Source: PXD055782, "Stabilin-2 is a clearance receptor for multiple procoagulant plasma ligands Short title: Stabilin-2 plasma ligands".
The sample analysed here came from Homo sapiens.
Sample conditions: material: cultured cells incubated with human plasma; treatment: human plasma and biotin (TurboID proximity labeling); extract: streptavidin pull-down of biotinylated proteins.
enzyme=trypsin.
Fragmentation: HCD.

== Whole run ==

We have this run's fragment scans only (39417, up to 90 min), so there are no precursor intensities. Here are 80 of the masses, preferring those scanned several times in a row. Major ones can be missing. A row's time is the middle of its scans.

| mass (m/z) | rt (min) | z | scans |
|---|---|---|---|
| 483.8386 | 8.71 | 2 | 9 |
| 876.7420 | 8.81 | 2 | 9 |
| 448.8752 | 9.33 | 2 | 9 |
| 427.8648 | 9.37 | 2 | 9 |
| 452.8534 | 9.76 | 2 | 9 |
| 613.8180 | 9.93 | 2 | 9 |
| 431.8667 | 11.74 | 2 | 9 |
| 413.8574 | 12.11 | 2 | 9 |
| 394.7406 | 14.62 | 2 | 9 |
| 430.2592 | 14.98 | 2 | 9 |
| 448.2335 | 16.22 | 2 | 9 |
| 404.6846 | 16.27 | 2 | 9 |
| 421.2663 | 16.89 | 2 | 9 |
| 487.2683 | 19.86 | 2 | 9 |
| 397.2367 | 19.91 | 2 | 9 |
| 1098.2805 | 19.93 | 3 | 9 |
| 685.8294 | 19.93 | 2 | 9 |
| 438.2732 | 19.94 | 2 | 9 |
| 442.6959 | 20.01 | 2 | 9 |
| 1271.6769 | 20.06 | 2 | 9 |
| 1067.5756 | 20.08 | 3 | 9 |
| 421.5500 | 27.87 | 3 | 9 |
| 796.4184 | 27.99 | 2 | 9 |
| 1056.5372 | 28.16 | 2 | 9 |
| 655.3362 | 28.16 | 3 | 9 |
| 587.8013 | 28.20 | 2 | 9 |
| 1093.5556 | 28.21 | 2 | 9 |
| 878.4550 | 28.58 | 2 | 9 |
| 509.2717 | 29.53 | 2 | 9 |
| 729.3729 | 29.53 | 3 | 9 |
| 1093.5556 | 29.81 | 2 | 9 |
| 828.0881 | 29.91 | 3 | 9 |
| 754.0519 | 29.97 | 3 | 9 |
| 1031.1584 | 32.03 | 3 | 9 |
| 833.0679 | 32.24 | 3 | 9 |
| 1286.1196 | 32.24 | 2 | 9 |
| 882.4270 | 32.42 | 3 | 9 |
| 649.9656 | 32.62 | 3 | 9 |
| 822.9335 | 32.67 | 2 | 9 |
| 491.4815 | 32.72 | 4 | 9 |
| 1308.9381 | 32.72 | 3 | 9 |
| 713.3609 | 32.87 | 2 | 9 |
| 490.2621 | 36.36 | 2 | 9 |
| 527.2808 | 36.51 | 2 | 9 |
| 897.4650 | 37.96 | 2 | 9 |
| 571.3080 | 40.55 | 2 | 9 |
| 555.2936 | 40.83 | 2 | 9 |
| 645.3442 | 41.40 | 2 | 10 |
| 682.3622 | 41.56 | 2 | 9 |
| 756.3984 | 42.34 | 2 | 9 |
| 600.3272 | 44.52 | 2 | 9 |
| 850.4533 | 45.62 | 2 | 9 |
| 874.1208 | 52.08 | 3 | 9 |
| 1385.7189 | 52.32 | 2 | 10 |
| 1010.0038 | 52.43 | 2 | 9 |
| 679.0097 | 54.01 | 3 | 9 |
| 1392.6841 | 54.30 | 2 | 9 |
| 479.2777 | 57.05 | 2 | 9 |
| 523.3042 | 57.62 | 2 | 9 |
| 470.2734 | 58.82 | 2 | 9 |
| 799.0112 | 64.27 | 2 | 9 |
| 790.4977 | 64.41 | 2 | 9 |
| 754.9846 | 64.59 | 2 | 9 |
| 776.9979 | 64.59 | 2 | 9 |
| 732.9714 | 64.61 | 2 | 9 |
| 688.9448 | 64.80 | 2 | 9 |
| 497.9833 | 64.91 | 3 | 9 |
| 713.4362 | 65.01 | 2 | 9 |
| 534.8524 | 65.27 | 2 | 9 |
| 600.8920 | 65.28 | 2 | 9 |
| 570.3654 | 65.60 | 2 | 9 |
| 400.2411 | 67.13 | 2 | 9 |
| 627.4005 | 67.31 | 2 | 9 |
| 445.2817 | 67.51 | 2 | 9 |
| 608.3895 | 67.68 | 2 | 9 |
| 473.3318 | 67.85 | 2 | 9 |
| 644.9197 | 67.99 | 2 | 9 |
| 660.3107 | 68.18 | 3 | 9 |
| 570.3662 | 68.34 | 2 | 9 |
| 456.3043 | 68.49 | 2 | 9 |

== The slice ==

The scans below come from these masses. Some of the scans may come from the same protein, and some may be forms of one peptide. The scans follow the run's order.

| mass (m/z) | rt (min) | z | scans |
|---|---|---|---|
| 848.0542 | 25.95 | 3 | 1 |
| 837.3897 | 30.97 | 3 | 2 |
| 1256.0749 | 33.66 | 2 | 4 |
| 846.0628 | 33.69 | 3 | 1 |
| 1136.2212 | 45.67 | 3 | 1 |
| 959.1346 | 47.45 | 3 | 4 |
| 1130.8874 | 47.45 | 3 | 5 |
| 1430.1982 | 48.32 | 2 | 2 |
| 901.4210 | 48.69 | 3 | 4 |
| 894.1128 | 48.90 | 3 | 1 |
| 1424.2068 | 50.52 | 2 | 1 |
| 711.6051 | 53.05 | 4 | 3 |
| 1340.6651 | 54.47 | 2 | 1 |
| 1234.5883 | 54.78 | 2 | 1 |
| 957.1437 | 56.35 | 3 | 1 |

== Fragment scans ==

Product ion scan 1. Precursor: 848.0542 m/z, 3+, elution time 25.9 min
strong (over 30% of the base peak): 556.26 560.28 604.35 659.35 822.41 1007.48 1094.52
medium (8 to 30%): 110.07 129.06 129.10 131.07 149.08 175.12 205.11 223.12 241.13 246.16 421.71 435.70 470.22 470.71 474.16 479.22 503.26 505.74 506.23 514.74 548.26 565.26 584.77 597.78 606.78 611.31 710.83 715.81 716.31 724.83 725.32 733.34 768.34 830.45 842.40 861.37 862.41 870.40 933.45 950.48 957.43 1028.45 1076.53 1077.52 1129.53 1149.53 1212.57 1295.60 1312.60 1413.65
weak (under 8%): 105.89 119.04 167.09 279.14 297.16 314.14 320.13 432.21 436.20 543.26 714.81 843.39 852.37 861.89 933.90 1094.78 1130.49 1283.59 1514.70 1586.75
Interpreted peaks: {"imm(H)": 110.07, "y(1)": 175.12, "y(2)": 246.16, "internal-TW[Dioxidation]": 320.13, "b(7)^2": 435.70, "b(8)-H2O^2": 470.22, "b(8)-NH3^2": 470.71, "b(8)^2": 479.22, "y(5)": 503.26, "b(9)-H2O^2": 505.74, "b(9)-NH3^2": 506.23, "b(9)^2": 514.74, "y(6)-NH3": 543.26, "b(4)": 548.26, "b(10)-H2O^2": 556.26, "y(6)": 560.28, "b(10)^2": 565.26, "b(11)-H2O^2": 606.78, "y(7)": 659.35, "b(12)-H2O^2": 715.81, "b(6)-NH3": 716.31, "b(12)^2": 724.83, "b(6)": 733.34, "b(13)^2": 768.34, "y(8)": 822.41, "b(15)-NH3^2": 852.37, "b(7)": 870.40, "y(9)-NH3": 933.45, "b(16)-NH3^2": 933.90, "y(9)": 950.48, "b(8)": 957.43, "y(10)": 1007.48, "y(11)-H2O": 1076.53, "y(11)-NH3": 1077.52, "y(11)": 1094.52, "b(10)": 1129.53, "b(11)-H2O": 1212.57, "y(12)": 1312.60, "y(13)": 1413.65, "y(14)": 1514.70}
Best candidate: NNYRNAHSATTW[Dioxidation]SGQYVGGAEAR
Confidence in the match: 90%
Protein: Streptavidin (P22629, Streptomyces avidinii), a common contaminant

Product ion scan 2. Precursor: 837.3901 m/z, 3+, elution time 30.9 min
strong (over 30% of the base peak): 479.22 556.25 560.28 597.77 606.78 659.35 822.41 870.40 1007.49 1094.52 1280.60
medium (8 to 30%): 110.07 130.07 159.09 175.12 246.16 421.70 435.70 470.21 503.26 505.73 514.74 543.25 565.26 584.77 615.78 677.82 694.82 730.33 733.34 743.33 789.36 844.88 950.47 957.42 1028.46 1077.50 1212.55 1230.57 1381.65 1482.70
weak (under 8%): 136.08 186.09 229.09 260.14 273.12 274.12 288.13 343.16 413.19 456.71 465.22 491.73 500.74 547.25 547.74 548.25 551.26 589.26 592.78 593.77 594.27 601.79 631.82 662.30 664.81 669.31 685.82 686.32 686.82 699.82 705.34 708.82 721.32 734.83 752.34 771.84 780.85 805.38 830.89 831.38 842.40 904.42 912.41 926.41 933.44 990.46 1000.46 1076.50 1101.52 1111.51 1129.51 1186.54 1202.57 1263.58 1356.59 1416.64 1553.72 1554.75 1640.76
Relative to scan 1, this peptide measures about 31.99 Da lighter. Shared peaks include scan 1's y(2), y(5), y(6), y(7), y(8), y(9), y(10) and y(11). Moved by the same mass, divided by the ion's charge: that scan's b(12)^2 to 708.82, b(13)^2 to 752.34, y(12) to 1280.60, y(13) to 1381.65, y(14) to 1482.70.
Interpreted peaks: {"imm(H)": 110.07, "imm(Y)": 136.08, "imm(W)": 159.09, "y(1)": 175.12, "internal-NA": 186.09, "b(2)": 229.09, "y(2)": 246.16, "internal-TW-CO": 260.14, "internal-SGQ": 273.12, "internal-WS": 274.12, "internal-TW": 288.13, "b(7)^2": 435.70, "b(8)-H2O^2": 470.21, "b(8)^2": 479.22, "y(5)": 503.26, "b(9)-H2O^2": 505.73, "b(9)^2": 514.74, "y(6)-NH3": 543.25, "b(4)": 548.25, "b(10)-H2O^2": 556.25, "y(6)": 560.28, "b(10)^2": 565.26, "b(11)-H2O^2": 606.78, "b(11)^2": 615.78, "y(7)": 659.35, "b(5)": 662.30, "b(12)-H2O^2": 699.82, "a(6)": 705.34, "b(12)^2": 708.82, "b(6)": 733.34, "b(13)-H2O^2": 743.33, "b(13)^2": 752.34, "b(14)-H2O^2": 771.84, "b(14)^2": 780.85, "y(8)-NH3": 805.38, "y(8)": 822.41, "precursor-H2O^3": 831.38, "a(7)": 842.40, "b(15)^2": 844.88, "b(7)": 870.40, "b(16)^2": 926.41, "y(9)-NH3": 933.44, "y(9)": 950.47, "b(8)": 957.42, "y(10)-NH3": 990.46, "a(9)": 1000.46, "y(10)": 1007.49, "b(9)": 1028.46, "y(11)-H2O": 1076.50, "y(11)": 1094.52, "a(10)": 1101.52, "b(10)-H2O": 1111.51, "b(10)": 1129.51, "a(11)": 1202.57, "b(11)-H2O": 1212.55, "b(11)": 1230.57, "y(12)-NH3": 1263.58, "y(12)": 1280.60, "y(13)": 1381.65, "b(12)": 1416.64, "y(14)": 1482.70, "y(16)": 1640.76}
Best candidate: NNYRNAHSATTWSGQYVGGAEAR
Confidence in the match: 99%
Protein: Streptavidin (P22629, Streptomyces avidinii), a common contaminant

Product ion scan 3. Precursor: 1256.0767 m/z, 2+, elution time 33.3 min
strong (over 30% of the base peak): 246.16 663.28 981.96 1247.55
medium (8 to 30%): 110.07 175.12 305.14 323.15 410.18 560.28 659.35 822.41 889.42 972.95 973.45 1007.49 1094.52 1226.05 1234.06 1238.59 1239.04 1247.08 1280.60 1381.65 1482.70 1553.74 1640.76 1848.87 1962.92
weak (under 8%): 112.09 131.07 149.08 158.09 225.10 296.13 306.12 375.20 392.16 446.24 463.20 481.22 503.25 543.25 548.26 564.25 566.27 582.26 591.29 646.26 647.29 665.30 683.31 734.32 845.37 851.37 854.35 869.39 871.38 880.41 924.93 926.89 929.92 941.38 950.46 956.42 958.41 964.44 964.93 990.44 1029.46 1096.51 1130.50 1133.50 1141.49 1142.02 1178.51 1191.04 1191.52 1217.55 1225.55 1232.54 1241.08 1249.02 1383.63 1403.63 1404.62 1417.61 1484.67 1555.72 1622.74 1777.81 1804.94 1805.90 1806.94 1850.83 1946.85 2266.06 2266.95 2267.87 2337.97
Relative to scan 2, the neutral mass is about 0.99 Da heavier. Recurring here: that scan's y(8), y(9), y(10), y(11), y(12), y(13), y(14) and y(16). Shifted by that mass: that scan's b(5) to 663.28, b(6) to 734.32, b(7) to 871.38, b(8) to 958.41, b(9) to 1029.46.
Interpreted peaks: {"imm(H)": 110.07, "imm(R-NH3)": 112.09, "y(1)-NH3": 158.09, "y(1)": 175.12, "internal-HS": 225.10, "y(2)": 246.16, "internal-AHS": 296.13, "y(3)": 375.20, "b(3)": 392.16, "y(4)": 446.24, "y(5)": 503.25, "y(6)-NH3": 543.25, "b(4)": 548.26, "y(6)": 560.28, "b(5)-NH3": 646.26, "y(7)": 659.35, "b(5)": 663.28, "b(6)": 734.32, "y(8)": 822.41, "b(15)^2": 845.37, "b(7)-NH3": 854.35, "b(7)": 871.38, "y(17)-H2O^2": 880.41, "y(17)^2": 889.42, "y(18)^2": 924.93, "b(16)^2": 926.89, "b(8)-NH3": 941.38, "y(9)": 950.46, "b(8)": 958.41, "y(19)-H2O^2": 973.45, "y(10)": 1007.49, "b(9)": 1029.46, "y(11)": 1094.52, "b(10)": 1130.50, "b(21)^2": 1133.50, "y(21)^2": 1142.02, "precursor-H2O^2": 1247.08, "precursor-NH3^2": 1247.55, "y(12)": 1280.60, "y(13)": 1381.65, "b(12)": 1417.61, "y(14)": 1482.70, "y(15)": 1553.74, "y(16)-H2O": 1622.74, "y(16)": 1640.76, "y(17)": 1777.81, "y(18)": 1848.87, "y(19)-NH3": 1946.85, "y(21)-NH3": 2266.06}
Best candidate: NNYRN[Deamidated]AHSATTWSGQYVGGAEAR
Confidence in the match: 85%
Protein: Streptavidin (P22629, Streptomyces avidinii), a common contaminant

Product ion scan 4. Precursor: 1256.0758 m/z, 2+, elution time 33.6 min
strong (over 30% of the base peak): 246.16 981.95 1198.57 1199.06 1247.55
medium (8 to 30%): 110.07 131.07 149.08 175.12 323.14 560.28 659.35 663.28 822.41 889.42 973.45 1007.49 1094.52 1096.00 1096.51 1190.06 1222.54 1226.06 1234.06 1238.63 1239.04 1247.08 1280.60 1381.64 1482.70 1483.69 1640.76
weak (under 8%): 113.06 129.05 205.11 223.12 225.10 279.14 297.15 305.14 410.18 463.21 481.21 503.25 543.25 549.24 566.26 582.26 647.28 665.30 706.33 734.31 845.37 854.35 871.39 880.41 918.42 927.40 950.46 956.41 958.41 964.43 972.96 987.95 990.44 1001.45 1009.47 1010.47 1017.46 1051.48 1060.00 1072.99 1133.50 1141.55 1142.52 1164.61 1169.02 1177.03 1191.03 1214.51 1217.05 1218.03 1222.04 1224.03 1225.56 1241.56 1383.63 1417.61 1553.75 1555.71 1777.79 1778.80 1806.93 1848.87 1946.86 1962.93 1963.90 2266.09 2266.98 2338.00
Same precursor as scan 3 and at about the same time. A modification may sit on another residue here, which would move the fragments between the two sites. Recurring here: that scan's y(12), y(13), y(14), y(15), y(16), y(17), y(17)^2 and y(18).
Interpreted peaks: {"imm(H)": 110.07, "y(1)": 175.12, "internal-HS": 225.10, "y(2)": 246.16, "internal-NAH": 323.14, "internal-NAHS": 410.18, "y(5)": 503.25, "y(6)-NH3": 543.25, "b(4)": 549.24, "y(6)": 560.28, "y(7)": 659.35, "b(5)": 663.28, "a(6)": 706.33, "b(6)": 734.31, "y(8)": 822.41, "b(15)^2": 845.37, "b(7)-NH3": 854.35, "b(7)": 871.39, "y(17)-H2O^2": 880.41, "y(17)^2": 889.42, "y(9)": 950.46, "b(8)": 958.41, "y(19)-H2O^2": 972.96, "y(19)-NH3^2": 973.45, "y(19)^2": 981.95, "y(10)": 1007.49, "y(20)-NH3^2": 1051.48, "y(20)^2": 1060.00, "y(11)": 1094.52, "b(21)^2": 1133.50, "y(21)^2": 1141.55, "b(22)^2": 1169.02, "y(22)-NH3^2": 1190.06, "y(22)^2": 1198.57, "b(11)-NH3": 1214.51, "precursor-H2O^2": 1247.08, "precursor-NH3^2": 1247.55, "y(12)": 1280.60, "y(13)": 1381.64, "b(12)": 1417.61, "y(14)": 1482.70, "y(15)": 1553.75, "y(16)": 1640.76, "y(17)": 1777.79, "y(17) 13C": 1778.80, "y(18)": 1848.87, "y(19)": 1962.93}
Best candidate: N[Deamidated]NYRNAHSATTWSGQYVGGAEAR
Confidence in the match: 70%
Runners-up: NN[Deamidated]YRNAHSATTWSGQYVGGAEAR (25%)
The doubt is over which residue is modified.
Protein: Streptavidin (P22629, Streptomyces avidinii), a common contaminant

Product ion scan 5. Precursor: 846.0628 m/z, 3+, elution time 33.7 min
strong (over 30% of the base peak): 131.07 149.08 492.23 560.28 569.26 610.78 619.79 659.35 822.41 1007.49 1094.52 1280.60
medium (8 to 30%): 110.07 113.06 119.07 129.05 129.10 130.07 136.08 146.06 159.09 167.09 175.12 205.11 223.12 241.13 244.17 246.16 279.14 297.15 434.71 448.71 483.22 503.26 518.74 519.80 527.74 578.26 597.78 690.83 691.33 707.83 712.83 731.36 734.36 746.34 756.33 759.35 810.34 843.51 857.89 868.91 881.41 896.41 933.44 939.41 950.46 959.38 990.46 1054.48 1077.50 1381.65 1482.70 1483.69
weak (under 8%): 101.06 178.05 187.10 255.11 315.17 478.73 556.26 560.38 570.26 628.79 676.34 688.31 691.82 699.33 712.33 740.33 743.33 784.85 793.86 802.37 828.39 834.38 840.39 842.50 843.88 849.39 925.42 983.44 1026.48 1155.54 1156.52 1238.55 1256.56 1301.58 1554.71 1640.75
Against scan 2, the neutral mass is about 26.02 Da heavier. The peaks in common include that scan's y(8), y(9), y(10), y(11), y(12), y(13), y(14) and y(16). Moved by the same mass, divided by the ion's charge: scan 2's b(2) to 255.11, b(5) to 688.31, b(6) to 759.35, b(7) to 896.41, b(7)^2 to 448.71.
Interpreted peaks: {"imm(H)": 110.07, "imm(Y)": 136.08, "imm(W)": 159.09, "y(1)": 175.12, "y(2)": 246.16, "b(2)": 255.11, "b(7)^2": 448.71, "b(8)-H2O^2": 483.22, "b(8)^2": 492.23, "y(5)": 503.26, "b(9)-H2O^2": 518.74, "b(9)^2": 527.74, "b(4)-H2O": 556.26, "y(6)": 560.28, "b(10)-H2O^2": 569.26, "b(10)^2": 578.26, "b(11)-H2O^2": 619.79, "b(11)^2": 628.79, "y(7)": 659.35, "b(5)": 688.31, "y(13)^2": 691.33, "b(12)-H2O^2": 712.83, "a(6)": 731.36, "b(6)": 759.35, "b(14)-H2O^2": 784.85, "b(14)^2": 793.86, "y(8)": 822.41, "precursor-NH3^3": 840.39, "b(15)^2": 857.89, "b(7)": 896.41, "y(9)-NH3": 933.44, "b(16)^2": 939.41, "y(9)": 950.46, "b(8)": 983.44, "y(10)-NH3": 990.46, "y(10)": 1007.49, "b(9)": 1054.48, "y(11)-NH3": 1077.50, "y(11)": 1094.52, "b(11)-H2O": 1238.55, "y(12)": 1280.60, "y(13)": 1381.65, "y(14)": 1482.70, "y(16)": 1640.75}
Best candidate: [Delta:H(2)C(2)]-NNYRNAHSATTWSGQYVGGAEAR
Confidence in the match: 85%
Protein: Streptavidin (P22629, Streptomyces avidinii), a common contaminant

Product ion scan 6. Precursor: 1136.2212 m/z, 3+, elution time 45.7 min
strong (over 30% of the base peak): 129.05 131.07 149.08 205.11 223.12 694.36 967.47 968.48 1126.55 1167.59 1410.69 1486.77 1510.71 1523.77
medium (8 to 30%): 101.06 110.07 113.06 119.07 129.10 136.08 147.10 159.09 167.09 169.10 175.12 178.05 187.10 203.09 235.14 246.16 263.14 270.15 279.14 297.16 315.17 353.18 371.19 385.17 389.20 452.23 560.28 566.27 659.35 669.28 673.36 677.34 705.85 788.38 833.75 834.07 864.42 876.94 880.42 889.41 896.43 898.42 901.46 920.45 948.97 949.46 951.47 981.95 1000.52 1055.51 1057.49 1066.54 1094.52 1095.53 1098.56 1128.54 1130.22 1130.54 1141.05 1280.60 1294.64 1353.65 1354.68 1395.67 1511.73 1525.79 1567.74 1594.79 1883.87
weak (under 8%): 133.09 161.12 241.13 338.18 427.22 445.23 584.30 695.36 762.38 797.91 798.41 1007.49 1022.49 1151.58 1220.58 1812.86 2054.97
Interpreted peaks: {"imm(Y)": 136.08, "imm(W)": 159.09, "internal-AP": 169.10, "y(1)": 175.12, "a(2)": 235.14, "b(2)": 263.14, "internal-PAT": 270.15, "y(2)": 338.18, "internal-PATD": 385.17, "y(3)": 452.23, "y(4)": 566.27, "y(9)^2": 584.30, "b(6)-NH3": 673.36, "y(10)^2": 677.34, "y(5)": 694.36, "y(11)^2": 705.85, "y(12)^2": 762.38, "y(13)^2": 797.91, "y(15)^2": 876.94, "y(6)": 896.43, "b(18)-NH3^2": 898.42, "y(16)^2": 920.45, "y(17)^2": 948.97, "b(8)-NH3": 951.47, "y(7)": 967.47, "b(8)": 968.48, "b(9)": 1055.51, "y(8)": 1066.54, "a(10)": 1098.56, "b(10)": 1126.55, "precursor-H2O^3": 1130.22, "precursor-NH3^3": 1130.54, "y(21)^2": 1141.05, "y(9)": 1167.59, "b(24)^2": 1220.58, "b(12)": 1294.64, "y(10)": 1353.65, "b(13)": 1395.67, "y(11)": 1410.69, "b(14)": 1510.71, "y(12)": 1523.77, "b(15)": 1567.74, "y(13)": 1594.79, "b(18)": 1812.86, "b(19)": 1883.87}
Best candidate: YVLTGRYDSAPATDGSGTALGWTVAW[Oxidation]KNNYR
Confidence in the match: 90%
Protein: Streptavidin (P22629, Streptomyces avidinii), a common contaminant

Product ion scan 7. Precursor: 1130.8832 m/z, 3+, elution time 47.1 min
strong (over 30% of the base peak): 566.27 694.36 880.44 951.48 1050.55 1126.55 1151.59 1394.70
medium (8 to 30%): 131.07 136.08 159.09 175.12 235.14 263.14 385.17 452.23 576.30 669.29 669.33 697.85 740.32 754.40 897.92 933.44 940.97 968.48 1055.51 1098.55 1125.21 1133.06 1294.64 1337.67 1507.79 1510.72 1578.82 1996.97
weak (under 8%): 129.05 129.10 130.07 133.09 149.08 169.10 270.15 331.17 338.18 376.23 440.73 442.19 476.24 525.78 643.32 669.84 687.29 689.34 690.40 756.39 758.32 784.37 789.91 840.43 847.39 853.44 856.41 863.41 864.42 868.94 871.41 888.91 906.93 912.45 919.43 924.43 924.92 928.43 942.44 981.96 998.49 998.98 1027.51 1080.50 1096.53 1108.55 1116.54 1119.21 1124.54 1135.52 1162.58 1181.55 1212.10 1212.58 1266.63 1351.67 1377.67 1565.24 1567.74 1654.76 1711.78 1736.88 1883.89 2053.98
Compared with scan 6, this peptide measures about 16.01 Da lighter. Shared peaks include scan 6's b(14), b(15), b(19), y(1), y(2), y(3), y(4) and y(5). Shifted by that mass, divided by the ion's charge: that scan's y(7) to 951.48, y(8) to 1050.55, y(9) to 1151.59, y(9)^2 to 576.30, y(10)^2 to 669.33.
Interpreted peaks: {"imm(Y)": 136.08, "imm(W)": 159.09, "internal-AP": 169.10, "y(1)": 175.12, "a(2)": 235.14, "b(2)": 263.14, "internal-PAT": 270.15, "y(2)": 338.18, "b(3)": 376.23, "internal-PATD": 385.17, "y(6)^2": 440.73, "y(3)": 452.23, "y(7)^2": 476.24, "y(8)^2": 525.78, "y(4)": 566.27, "y(9)^2": 576.30, "y(10)^2": 669.33, "b(13)-H2O^2": 689.34, "b(6)": 690.40, "y(5)": 694.36, "y(11)^2": 697.85, "y(12)^2": 754.40, "b(15)^2": 784.37, "y(13)^2": 789.91, "y(14)^2": 840.43, "b(17)-H2O^2": 847.39, "b(17)^2": 856.41, "y(6)-NH3": 863.41, "y(15)^2": 868.94, "y(6)": 880.44, "b(18)-H2O^2": 897.92, "b(18)^2": 906.93, "y(16)^2": 912.45, "b(19)-H2O^2": 933.44, "y(17)^2": 940.97, "b(19)^2": 942.44, "y(7)": 951.48, "b(8)": 968.48, "y(18)^2": 998.49, "b(20)^2": 998.98, "b(21)^2": 1027.51, "y(8)": 1050.55, "b(9)": 1055.51, "a(10)": 1098.55, "b(10)-H2O": 1108.55, "y(21)-NH3^2": 1124.54, "precursor-NH3^3": 1125.21, "b(10)": 1126.55, "y(21)^2": 1133.06, "y(9)": 1151.59, "y(23)^2": 1212.10, "b(12)": 1294.64, "y(10)": 1337.67, "b(13)-H2O": 1377.67, "y(11)": 1394.70, "y(12)": 1507.79, "b(14)": 1510.72, "b(15)": 1567.74, "y(13)": 1578.82, "b(16)": 1654.76, "b(17)": 1711.78, "y(15)": 1736.88, "b(19)": 1883.89, "b(20)": 1996.97, "b(21)": 2053.98}
Best candidate: YVLTGRYDSAPATDGSGTALGWTVAWKNNYR
Confidence in the match: 99%
Protein: Streptavidin (P22629, Streptomyces avidinii), a common contaminant

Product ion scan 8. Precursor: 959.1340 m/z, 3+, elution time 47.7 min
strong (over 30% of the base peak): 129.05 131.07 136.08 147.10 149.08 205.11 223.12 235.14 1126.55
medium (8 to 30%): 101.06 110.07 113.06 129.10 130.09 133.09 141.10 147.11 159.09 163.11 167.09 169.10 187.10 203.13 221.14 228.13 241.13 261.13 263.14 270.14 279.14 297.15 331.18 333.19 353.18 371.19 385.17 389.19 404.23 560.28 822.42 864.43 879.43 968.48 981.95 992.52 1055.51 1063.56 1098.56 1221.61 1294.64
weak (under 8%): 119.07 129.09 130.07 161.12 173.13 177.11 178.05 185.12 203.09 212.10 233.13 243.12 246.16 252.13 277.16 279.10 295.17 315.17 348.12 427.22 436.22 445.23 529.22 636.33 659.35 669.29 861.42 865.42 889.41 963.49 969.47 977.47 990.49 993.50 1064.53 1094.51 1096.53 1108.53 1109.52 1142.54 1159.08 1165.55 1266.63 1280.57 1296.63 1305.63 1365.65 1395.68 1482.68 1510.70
Interpreted peaks: {"y(1)-H2O": 129.10, "y(1)-NH3": 130.09, "imm(Y)": 136.08, "y(1)": 147.11, "imm(W)": 159.09, "a(2)": 235.14, "internal-PAT-H2O": 252.13, "b(2)": 263.14, "internal-PAT": 270.14, "y(2)": 333.19, "internal-PATD": 385.17, "y(3)": 404.23, "internal-PATDGS": 529.22, "y(6)": 822.42, "y(7)-H2O": 861.42, "y(7)": 879.43, "b(8)": 968.48, "b(20)-NH3^2": 990.49, "y(8)": 992.52, "b(9)": 1055.51, "y(9)": 1063.56, "a(10)": 1098.56, "b(10)-H2O": 1108.53, "b(10)-NH3": 1109.52, "b(10)": 1126.55, "y(11)": 1221.61, "b(12)": 1294.64, "b(13)": 1395.68, "b(14)": 1510.70}
Best candidate: YVLTGRYDSAPATDGSGTALGW[Dioxidation]TVAWK
Confidence in the match: 35%
Runners-up: YVLTGRYDSAPATDGSGTALGWTVAW[Dioxidation]K (30%)
The doubt is over which residue is modified.
Protein: Streptavidin (P22629, Streptomyces avidinii), a common contaminant, if the peptide is right

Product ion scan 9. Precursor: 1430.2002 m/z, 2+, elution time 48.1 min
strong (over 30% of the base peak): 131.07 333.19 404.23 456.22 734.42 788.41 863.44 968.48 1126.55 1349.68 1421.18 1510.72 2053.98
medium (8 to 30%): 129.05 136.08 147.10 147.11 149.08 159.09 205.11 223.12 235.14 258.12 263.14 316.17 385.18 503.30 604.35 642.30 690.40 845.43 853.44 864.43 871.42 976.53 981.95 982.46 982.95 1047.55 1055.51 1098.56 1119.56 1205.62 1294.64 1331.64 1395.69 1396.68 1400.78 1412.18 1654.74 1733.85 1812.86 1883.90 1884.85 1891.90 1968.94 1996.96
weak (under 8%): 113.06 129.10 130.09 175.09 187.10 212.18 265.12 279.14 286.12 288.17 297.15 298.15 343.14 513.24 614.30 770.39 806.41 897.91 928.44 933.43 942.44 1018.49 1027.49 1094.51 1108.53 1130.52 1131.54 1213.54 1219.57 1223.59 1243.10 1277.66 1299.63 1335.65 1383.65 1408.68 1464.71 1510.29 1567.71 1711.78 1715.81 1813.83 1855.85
Relative to scan 6, the neutral mass is about 547.26 Da lighter. Recurring here: that scan's b(8), b(9), b(10), b(12), b(13), b(14), b(18) and b(19). Moved by the same mass: that scan's y(5) to 147.11 (y(1) here), y(10) to 806.41 (y(6) here), y(11) to 863.44 (y(7) here), y(12) to 976.53 (y(8) here), y(13) to 1047.55 (y(9) here).
Interpreted peaks: {"y(1)-H2O": 129.10, "y(1)-NH3": 130.09, "imm(Y)": 136.08, "y(1)": 147.11, "imm(W)": 159.09, "a(2)": 235.14, "internal-AW": 258.12, "b(2)": 263.14, "y(2)-NH3": 316.17, "y(2)": 333.19, "y(3)": 404.23, "y(4)": 503.30, "y(5)": 604.35, "b(6)": 690.40, "y(6)-H2O": 788.41, "y(6)": 806.41, "y(7)-H2O": 845.43, "y(7)": 863.44, "b(18)-H2O^2": 897.91, "b(19)-H2O^2": 933.43, "b(19)^2": 942.44, "b(8)": 968.48, "y(8)": 976.53, "b(21)-H2O^2": 1018.49, "b(21)^2": 1027.49, "y(9)": 1047.55, "b(9)": 1055.51, "a(10)": 1098.56, "b(10)-H2O": 1108.53, "b(10)": 1126.55, "y(11)": 1205.62, "b(24)-H2O^2": 1219.57, "b(11)": 1223.59, "b(12)": 1294.64, "y(13)": 1349.68, "b(13)": 1395.69, "precursor-H2O^2": 1421.18, "y(14)": 1464.71, "b(14)": 1510.72, "b(16)": 1654.74, "b(17)": 1711.78, "y(17)-H2O": 1715.81, "y(17)": 1733.85, "b(18)": 1812.86, "b(19)": 1883.90, "y(19)": 1891.90, "b(20)": 1996.96, "b(21)": 2053.98}
Best candidate: YVLTGRYDSAPATDGSGTALGW[Oxidation]TVAWK
Confidence in the match: 90%
Protein: Streptavidin (P22629, Streptomyces avidinii), a common contaminant

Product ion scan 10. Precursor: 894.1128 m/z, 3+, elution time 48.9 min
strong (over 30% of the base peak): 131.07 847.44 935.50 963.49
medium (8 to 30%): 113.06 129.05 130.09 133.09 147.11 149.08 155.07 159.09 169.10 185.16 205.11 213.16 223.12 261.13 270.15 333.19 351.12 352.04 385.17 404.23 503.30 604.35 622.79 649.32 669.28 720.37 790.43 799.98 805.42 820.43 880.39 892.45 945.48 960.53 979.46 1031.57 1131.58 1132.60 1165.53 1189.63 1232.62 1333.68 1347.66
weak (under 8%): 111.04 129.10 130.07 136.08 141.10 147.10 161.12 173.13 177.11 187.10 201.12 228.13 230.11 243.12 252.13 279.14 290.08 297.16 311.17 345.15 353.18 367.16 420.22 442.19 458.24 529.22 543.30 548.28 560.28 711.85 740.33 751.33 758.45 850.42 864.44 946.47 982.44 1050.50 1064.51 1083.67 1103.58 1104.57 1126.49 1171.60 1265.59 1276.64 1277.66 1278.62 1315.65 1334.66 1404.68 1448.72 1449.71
Compared with scan 9, this peptide measures about 179.07 Da lighter. The peaks in common include scan 9's y(1), y(2), y(3), y(4) and y(5).
Interpreted peaks: {"y(1)-H2O": 129.10, "y(1)-NH3": 130.09, "imm(Y)": 136.08, "internal-AP-CO": 141.10, "y(1)": 147.11, "imm(W)": 159.09, "internal-AP": 169.10, "internal-TV-CO": 173.13, "a(2)": 185.16, "internal-TV": 201.12, "b(2)": 213.16, "internal-GTA": 230.11, "internal-PAT-H2O": 252.13, "internal-PAT": 270.15, "y(2)": 333.19, "internal-GWT": 345.15, "internal-PATD": 385.17, "y(3)": 404.23, "internal-PATDG": 442.19, "internal-LGWT": 458.24, "y(4)": 503.30, "internal-PATDGS": 529.22, "y(5)": 604.35, "y(6)": 790.43, "b(7)": 805.42, "y(7)": 847.44, "y(17)-H2O^2": 850.42, "b(8)": 892.45, "a(9)": 935.50, "b(9)-H2O": 945.48, "b(9)-NH3": 946.47, "y(8)": 960.53, "b(9)": 963.49, "y(9)": 1031.57, "a(11)": 1103.58, "b(11)": 1131.58, "y(11)": 1189.63, "b(12)": 1232.62, "y(13)": 1333.68, "b(13)": 1347.66, "b(14)": 1404.68, "y(14)": 1448.72, "y(14) 13C": 1449.71}
Best candidate: VLTGRYDSAPATDGSGTALGWTVAWK
Confidence in the match: 99%
Protein: Streptavidin (P22629, Streptomyces avidinii), a common contaminant

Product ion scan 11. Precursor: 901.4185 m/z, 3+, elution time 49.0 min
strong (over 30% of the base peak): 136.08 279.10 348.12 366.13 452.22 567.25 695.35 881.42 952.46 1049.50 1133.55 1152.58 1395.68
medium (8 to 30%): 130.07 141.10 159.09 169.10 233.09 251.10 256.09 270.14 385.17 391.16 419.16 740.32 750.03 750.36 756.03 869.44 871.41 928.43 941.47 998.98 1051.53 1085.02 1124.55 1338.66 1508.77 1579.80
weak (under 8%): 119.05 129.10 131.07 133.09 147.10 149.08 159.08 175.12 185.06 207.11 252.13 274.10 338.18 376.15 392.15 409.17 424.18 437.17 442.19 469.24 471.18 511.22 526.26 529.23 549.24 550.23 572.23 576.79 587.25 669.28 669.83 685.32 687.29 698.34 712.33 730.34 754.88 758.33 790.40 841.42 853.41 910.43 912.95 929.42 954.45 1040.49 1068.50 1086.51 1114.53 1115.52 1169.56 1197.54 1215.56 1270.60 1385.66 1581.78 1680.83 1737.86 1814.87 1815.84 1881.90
Against scan 7, the neutral mass is about 688.39 Da lighter. The peaks in common include scan 7's y(1), y(2) and y(3).
Interpreted peaks: {"imm(Y)": 136.08, "internal-AP-CO": 141.10, "internal-SA": 159.08, "imm(W)": 159.09, "internal-AP": 169.10, "y(1)": 175.12, "a(2)": 251.10, "internal-PAT-H2O": 252.13, "internal-DSA-H2O": 256.09, "internal-PAT": 270.14, "internal-DSA": 274.10, "b(2)": 279.10, "y(2)": 338.18, "b(3)-H2O": 348.12, "b(3)": 366.13, "internal-PATD": 385.17, "a(4)": 409.17, "b(4)-H2O": 419.16, "b(4)": 437.17, "internal-PATDG": 442.19, "y(3)": 452.22, "y(8)^2": 526.26, "internal-PATDGS": 529.23, "y(4)-H2O": 549.24, "y(4)-NH3": 550.23, "y(4)": 567.25, "y(9)^2": 576.79, "b(6)-H2O": 587.25, "y(10)^2": 669.83, "y(5)": 695.35, "y(11)^2": 698.34, "y(12)^2": 754.88, "y(13)^2": 790.40, "y(15)^2": 869.44, "y(6)": 881.42, "y(16)^2": 912.95, "y(17)^2": 941.47, "y(7)": 952.46, "y(18)^2": 998.98, "y(19)-H2O^2": 1040.49, "y(19)^2": 1049.50, "y(8)": 1051.53, "b(21)^2": 1068.50, "y(20)^2": 1085.02, "y(21)-H2O^2": 1124.55, "y(21)^2": 1133.55, "y(9)": 1152.58, "y(10)": 1338.66, "y(11)": 1395.68, "y(12)": 1508.77, "y(13)": 1579.80, "y(14)": 1680.83, "y(15)": 1737.86}
Best candidate: YDSAPATDGSGTALGWTVAWKN[Deamidated]NYR
Confidence in the match: 95%
Runners-up: YDSAPATDGSGTALGWTVAWKNN[Deamidated]YR (5%)
The doubt is over which residue is modified.
Protein: Streptavidin (P22629, Streptomyces avidinii), a common contaminant

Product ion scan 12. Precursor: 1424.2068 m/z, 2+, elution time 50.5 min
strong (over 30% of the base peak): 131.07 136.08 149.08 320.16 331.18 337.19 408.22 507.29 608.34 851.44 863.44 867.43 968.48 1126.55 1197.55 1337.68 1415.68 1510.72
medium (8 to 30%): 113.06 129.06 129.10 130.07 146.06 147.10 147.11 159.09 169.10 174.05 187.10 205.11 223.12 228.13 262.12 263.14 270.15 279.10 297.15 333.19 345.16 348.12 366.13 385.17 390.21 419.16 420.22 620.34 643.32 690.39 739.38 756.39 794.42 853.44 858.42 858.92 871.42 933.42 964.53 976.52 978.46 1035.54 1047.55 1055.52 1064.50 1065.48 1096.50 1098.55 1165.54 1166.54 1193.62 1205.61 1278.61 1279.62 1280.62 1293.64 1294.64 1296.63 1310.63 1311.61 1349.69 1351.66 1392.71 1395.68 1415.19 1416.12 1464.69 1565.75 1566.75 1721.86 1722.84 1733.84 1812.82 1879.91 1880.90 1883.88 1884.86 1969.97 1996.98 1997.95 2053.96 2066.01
Compared with scan 9, this peptide measures about 11.99 Da lighter. Shared peaks include that scan's b(10), b(12), b(13), b(14), b(19), b(20), b(21) and y(1). Moved by the same mass: that scan's y(6) to 794.42, y(7) to 851.44, y(8) to 964.53, y(9) to 1035.54, y(11) to 1193.62.
Interpreted peaks: {"y(1)-H2O": 129.10, "imm(Y)": 136.08, "y(1)": 147.11, "imm(W)": 159.09, "internal-AP": 169.10, "internal-AW[Trp->Kynurenin]": 262.12, "b(2)": 263.14, "internal-PAT": 270.15, "internal-YD": 279.10, "y(2)-NH3": 320.16, "y(2)": 337.19, "internal-GWT": 345.16, "internal-YDS-H2O": 348.12, "internal-YDS": 366.13, "internal-PATD": 385.17, "y(3)-H2O": 390.21, "y(3)": 408.22, "y(4)": 507.29, "y(5)": 608.34, "b(6)": 690.39, "y(6)": 794.42, "y(7)": 851.44, "b(19)-H2O^2": 933.42, "y(8)": 964.53, "b(8)": 968.48, "y(9)": 1035.54, "b(9)": 1055.52, "b(10)": 1126.55, "y(11)": 1193.62, "b(11)-H2O": 1205.61, "b(12)": 1294.64, "y(13)": 1337.68, "b(13)": 1395.68, "precursor-H2O^2": 1415.19, "precursor-NH3^2": 1415.68, "b(14)": 1510.72, "y(17)": 1721.86, "b(18)": 1812.82, "y(19)": 1879.91, "y(19) 13C": 1880.90, "b(19)": 1883.88, "b(20)": 1996.98, "b(21)": 2053.96}
Best candidate: YVLTGRYDSAPATDGSGTALGWTVAW[Trp->Kynurenin]K
Confidence in the match: 90%
Protein: Streptavidin (P22629, Streptomyces avidinii), a common contaminant

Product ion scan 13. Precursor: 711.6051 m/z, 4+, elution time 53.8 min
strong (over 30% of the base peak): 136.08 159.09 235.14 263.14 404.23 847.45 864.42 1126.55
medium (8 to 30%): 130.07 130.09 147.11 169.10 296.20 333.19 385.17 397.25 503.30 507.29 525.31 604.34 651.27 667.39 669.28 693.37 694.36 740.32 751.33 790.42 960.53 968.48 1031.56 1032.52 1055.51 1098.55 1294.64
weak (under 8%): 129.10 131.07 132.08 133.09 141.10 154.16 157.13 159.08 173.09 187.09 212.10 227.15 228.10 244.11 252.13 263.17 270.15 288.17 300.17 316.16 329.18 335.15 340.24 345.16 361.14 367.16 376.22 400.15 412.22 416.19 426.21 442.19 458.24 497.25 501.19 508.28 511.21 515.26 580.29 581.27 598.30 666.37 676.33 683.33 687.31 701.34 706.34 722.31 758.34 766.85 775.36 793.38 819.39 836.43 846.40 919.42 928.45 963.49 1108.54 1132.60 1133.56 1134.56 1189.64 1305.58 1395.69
Against scan 12, the neutral mass is about 4.01 Da lighter. The peaks in common include that scan's b(2), b(8), b(9), b(10), b(12), b(13) and y(1). Moved by the same mass: that scan's y(5) to 604.34, y(6) to 790.42, y(7) to 847.45, y(8) to 960.53, y(11) to 1189.64.
Interpreted peaks: {"y(1)-H2O": 129.10, "y(1)-NH3": 130.09, "imm(Y)": 136.08, "internal-AP-CO": 141.10, "y(1)": 147.11, "internal-TG": 159.08, "imm(W)": 159.09, "internal-AP": 169.10, "internal-AT": 173.09, "a(2)": 235.14, "internal-GW": 244.11, "internal-PAT-H2O": 252.13, "b(2)": 263.14, "internal-PAT": 270.15, "y(2)-NH3": 316.16, "y(2)": 333.19, "internal-GWT": 345.16, "b(3)": 376.22, "internal-PATD": 385.17, "y(3)": 404.23, "internal-PATDG": 442.19, "internal-LGWT": 458.24, "y(4)": 503.30, "y(5)": 604.34, "y(6)": 790.42, "b(7)-NH3": 836.43, "y(7)": 847.45, "y(8)": 960.53, "b(8)": 968.48, "y(9)": 1031.56, "b(9)": 1055.51, "a(10)": 1098.55, "b(10)-H2O": 1108.54, "b(10)": 1126.55, "y(11)": 1189.64, "b(12)": 1294.64, "b(13)": 1395.69}
Best candidate: YVLTGRYDSAPATDGSGTALGWTVAWK
Confidence in the match: 99%
Protein: Streptavidin (P22629, Streptomyces avidinii), a common contaminant

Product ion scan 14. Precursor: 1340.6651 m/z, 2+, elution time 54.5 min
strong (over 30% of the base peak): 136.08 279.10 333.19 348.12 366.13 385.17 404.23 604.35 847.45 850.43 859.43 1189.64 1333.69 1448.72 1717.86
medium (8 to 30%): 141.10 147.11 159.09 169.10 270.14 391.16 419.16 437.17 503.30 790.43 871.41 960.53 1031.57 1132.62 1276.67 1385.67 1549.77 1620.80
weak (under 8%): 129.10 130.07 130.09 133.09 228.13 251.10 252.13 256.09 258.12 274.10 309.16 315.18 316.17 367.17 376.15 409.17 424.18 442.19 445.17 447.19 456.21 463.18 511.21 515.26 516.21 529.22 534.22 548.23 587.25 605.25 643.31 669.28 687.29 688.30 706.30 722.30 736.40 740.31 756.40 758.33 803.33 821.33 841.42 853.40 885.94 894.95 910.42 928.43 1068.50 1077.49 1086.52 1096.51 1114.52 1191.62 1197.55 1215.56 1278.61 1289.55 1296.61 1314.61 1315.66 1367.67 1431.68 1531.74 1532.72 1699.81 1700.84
The same neutral mass as scan 10, at another charge, but 6 min later. Shared peaks include scan 10's y(5), y(6), y(7), y(8), y(9), y(11), y(13) and y(14).
Interpreted peaks: {"y(1)-H2O": 129.10, "y(1)-NH3": 130.09, "imm(Y)": 136.08, "internal-AP-CO": 141.10, "y(1)": 147.11, "imm(W)": 159.09, "internal-AP": 169.10, "internal-YD-CO": 251.10, "internal-PAT-H2O": 252.13, "internal-DSA-H2O": 256.09, "internal-AW": 258.12, "internal-PAT": 270.14, "internal-DSA": 274.10, "internal-YD": 279.10, "y(2)-H2O": 315.18, "y(2)-NH3": 316.17, "y(2)": 333.19, "internal-YDS-H2O": 348.12, "internal-YDS": 366.13, "internal-PATD": 385.17, "y(3)": 404.23, "internal-YDSA": 437.17, "internal-PATDG": 442.19, "y(4)": 503.30, "y(5)": 604.35, "y(6)": 790.43, "y(7)": 847.45, "y(17)-H2O^2": 850.43, "y(17)^2": 859.43, "y(18)-H2O^2": 885.94, "y(18)^2": 894.95, "y(8)": 960.53, "y(9)": 1031.57, "y(21)-H2O^2": 1068.50, "y(10)": 1132.62, "y(11)": 1189.64, "y(12)": 1276.67, "y(13)": 1333.69, "y(14)-NH3": 1431.68, "y(14)": 1448.72, "y(15)": 1549.77, "y(16)": 1620.80, "y(17)-NH3": 1700.84, "y(17)": 1717.86}
Best candidate: VLTGRYDSAPATDGSGTALGWTVAWK
Confidence in the match: 99%
Protein: Streptavidin (P22629, Streptomyces avidinii), a common contaminant

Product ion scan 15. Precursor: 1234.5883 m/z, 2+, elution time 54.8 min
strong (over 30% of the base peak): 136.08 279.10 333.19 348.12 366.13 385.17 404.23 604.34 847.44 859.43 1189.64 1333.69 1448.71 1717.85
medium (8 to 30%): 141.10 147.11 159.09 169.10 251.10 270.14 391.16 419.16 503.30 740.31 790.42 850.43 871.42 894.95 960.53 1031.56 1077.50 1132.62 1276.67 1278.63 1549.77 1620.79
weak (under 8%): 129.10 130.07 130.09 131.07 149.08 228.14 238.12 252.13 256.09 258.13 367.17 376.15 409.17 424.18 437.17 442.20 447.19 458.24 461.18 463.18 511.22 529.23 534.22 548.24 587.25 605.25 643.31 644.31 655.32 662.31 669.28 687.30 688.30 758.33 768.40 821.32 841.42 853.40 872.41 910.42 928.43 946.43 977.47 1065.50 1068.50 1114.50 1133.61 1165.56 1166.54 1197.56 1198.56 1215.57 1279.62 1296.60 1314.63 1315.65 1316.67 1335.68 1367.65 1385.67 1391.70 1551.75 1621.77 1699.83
Against scan 14, this peptide measures about 212.15 Da lighter. Recurring here: scan 14's y(12), y(13), y(14), y(15), y(16), y(17), y(17)^2 and y(18)^2.
Interpreted peaks: {"y(1)-H2O": 129.10, "y(1)-NH3": 130.09, "imm(Y)": 136.08, "internal-AP-CO": 141.10, "y(1)": 147.11, "imm(W)": 159.09, "internal-AP": 169.10, "internal-YD-CO": 251.10, "internal-PAT-H2O": 252.13, "internal-AW": 258.13, "internal-PAT": 270.14, "internal-YD": 279.10, "y(2)": 333.19, "internal-YDS-H2O": 348.12, "internal-YDS": 366.13, "internal-PATD": 385.17, "y(3)": 404.23, "internal-YDSA": 437.17, "internal-PATDG": 442.20, "internal-LGWT": 458.24, "y(4)": 503.30, "internal-PATDGS": 529.23, "y(5)": 604.34, "y(6)": 790.42, "y(7)": 847.44, "y(17)-H2O^2": 850.43, "y(17)^2": 859.43, "y(18)^2": 894.95, "y(8)": 960.53, "y(9)": 1031.56, "b(22)^2": 1068.50, "y(21)^2": 1077.50, "y(10)": 1132.62, "y(11)": 1189.64, "y(12)": 1276.67, "y(13)-NH3": 1316.67, "y(13)": 1333.69, "y(14)": 1448.71, "y(15)": 1549.77, "y(16)": 1620.79, "y(17)": 1717.85}
Best candidate: TGRYDSAPATDGSGTALGWTVAWK
Confidence in the match: 99%
Protein: Streptavidin (P22629, Streptomyces avidinii), a common contaminant

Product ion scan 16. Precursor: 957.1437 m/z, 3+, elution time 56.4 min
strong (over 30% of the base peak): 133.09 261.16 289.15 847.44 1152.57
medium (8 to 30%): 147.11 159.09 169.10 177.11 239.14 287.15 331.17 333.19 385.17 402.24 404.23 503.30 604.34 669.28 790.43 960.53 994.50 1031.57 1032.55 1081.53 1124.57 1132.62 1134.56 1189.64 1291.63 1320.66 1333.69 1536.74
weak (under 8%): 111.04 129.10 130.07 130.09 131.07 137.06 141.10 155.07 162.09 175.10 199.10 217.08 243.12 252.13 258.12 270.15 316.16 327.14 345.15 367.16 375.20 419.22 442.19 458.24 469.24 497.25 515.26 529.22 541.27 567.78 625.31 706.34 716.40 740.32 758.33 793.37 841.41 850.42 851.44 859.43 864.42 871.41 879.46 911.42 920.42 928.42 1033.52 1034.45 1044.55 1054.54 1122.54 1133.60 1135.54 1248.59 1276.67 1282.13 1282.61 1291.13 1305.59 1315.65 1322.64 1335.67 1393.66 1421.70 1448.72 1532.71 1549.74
Compared with scan 13, this peptide measures about 26.02 Da heavier. Shared peaks include that scan's y(2), y(3), y(5), y(6), y(7), y(8), y(9) and y(11). Moved by the same mass: scan 13's b(2) to 289.15, b(3) to 402.24, b(8) to 994.50, b(9) to 1081.53, b(10) to 1152.57.
Interpreted peaks: {"y(1)-H2O": 129.10, "y(1)-NH3": 130.09, "internal-AP-CO": 141.10, "y(1)": 147.11, "imm(W)": 159.09, "a(1)": 162.09, "internal-AP": 169.10, "internal-TD": 217.08, "internal-PAT-H2O": 252.13, "internal-AW": 258.12, "a(2)": 261.16, "internal-PAT": 270.15, "b(2)": 289.15, "y(2)-NH3": 316.16, "internal-GWT-H2O": 327.14, "y(2)": 333.19, "internal-GWT": 345.15, "internal-PATD": 385.17, "b(3)": 402.24, "y(3)": 404.23, "internal-PATDG": 442.19, "internal-LGWT": 458.24, "internal-PATDGS": 529.22, "b(9)^2": 541.27, "b(10)-H2O^2": 567.78, "y(5)": 604.34, "b(11)^2": 625.31, "y(6)": 790.43, "y(7)": 847.44, "y(17)-H2O^2": 850.42, "y(17)^2": 859.43, "b(18)-NH3^2": 911.42, "y(8)": 960.53, "b(8)": 994.50, "y(9)": 1031.57, "b(9)": 1081.53, "a(10)": 1124.57, "y(10)": 1132.62, "b(10)-H2O": 1134.56, "b(10)-NH3": 1135.54, "b(10)": 1152.57, "y(11)": 1189.64, "y(12)": 1276.67, "y(25)-H2O^2": 1282.13, "y(25)-NH3^2": 1282.61, "y(25)^2": 1291.13, "y(25)^2 13C": 1291.63, "b(12)": 1320.66, "y(13)": 1333.69, "b(13)": 1421.70, "y(14)": 1448.72, "b(14)": 1536.74}
Best candidate: [Delta:H(2)C(2)]-YVLTGRYDSAPATDGSGTALGWTVAWK
Confidence in the match: 80%
Protein: Streptavidin (P22629, Streptomyces avidinii), a common contaminant, if the peptide is right

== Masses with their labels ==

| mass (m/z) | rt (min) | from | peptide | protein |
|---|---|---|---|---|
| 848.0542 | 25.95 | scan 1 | NNYRNAHSATTW[Dioxidation]SGQYVGGAEAR | Streptavidin (P22629) of Streptomyces avidinii, a contaminant |
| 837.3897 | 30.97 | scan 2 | NNYRNAHSATTWSGQYVGGAEAR | Streptavidin (P22629) of Streptomyces avidinii, a contaminant |
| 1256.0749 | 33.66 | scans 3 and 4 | NNYRN[Deamidated]AHSATTWSGQYVGGAEAR | Streptavidin (P22629) of Streptomyces avidinii, a contaminant |
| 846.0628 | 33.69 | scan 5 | [Delta:H(2)C(2)]-NNYRNAHSATTWSGQYVGGAEAR | Streptavidin (P22629) of Streptomyces avidinii, a contaminant |
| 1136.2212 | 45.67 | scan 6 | YVLTGRYDSAPATDGSGTALGWTVAW[Oxidation]KNNYR | Streptavidin (P22629) of Streptomyces avidinii, a contaminant |
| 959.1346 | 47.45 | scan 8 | YVLTGRYDSAPATDGSGTALGW[Dioxidation]TVAWK (only a guess) | Streptavidin (P22629) of Streptomyces avidinii, a contaminant, if the peptide is right |
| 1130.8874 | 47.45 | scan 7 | YVLTGRYDSAPATDGSGTALGWTVAWKNNYR | Streptavidin (P22629) of Streptomyces avidinii, a contaminant |
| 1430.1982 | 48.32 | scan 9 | YVLTGRYDSAPATDGSGTALGW[Oxidation]TVAWK | Streptavidin (P22629) of Streptomyces avidinii, a contaminant |
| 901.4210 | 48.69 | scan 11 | YDSAPATDGSGTALGWTVAWKN[Deamidated]NYR (site uncertain) | Streptavidin (P22629) of Streptomyces avidinii, a contaminant |
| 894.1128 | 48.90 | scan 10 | VLTGRYDSAPATDGSGTALGWTVAWK | Streptavidin (P22629) of Streptomyces avidinii, a contaminant |
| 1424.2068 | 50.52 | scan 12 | YVLTGRYDSAPATDGSGTALGWTVAW[Trp->Kynurenin]K | Streptavidin (P22629) of Streptomyces avidinii, a contaminant |
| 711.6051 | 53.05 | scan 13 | YVLTGRYDSAPATDGSGTALGWTVAWK | Streptavidin (P22629) of Streptomyces avidinii, a contaminant |
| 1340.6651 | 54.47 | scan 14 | VLTGRYDSAPATDGSGTALGWTVAWK | Streptavidin (P22629) of Streptomyces avidinii, a contaminant |
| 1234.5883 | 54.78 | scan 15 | TGRYDSAPATDGSGTALGWTVAWK | Streptavidin (P22629) of Streptomyces avidinii, a contaminant |
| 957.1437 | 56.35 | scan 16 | [Delta:H(2)C(2)]-YVLTGRYDSAPATDGSGTALGWTVAWK (uncertain) | Streptavidin (P22629) of Streptomyces avidinii, a contaminant, if the peptide is right |

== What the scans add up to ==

- Scans 1, 2, 3, 4, 5, 6, 7, 9, 10, 11, 12, 13, 14 and 15: 6 peptides of Streptavidin (P22629, Streptomyces avidinii), a common contaminant. These scans cover residues 78-127 of its 183 residues. Scans 8 and 16 may belong here too.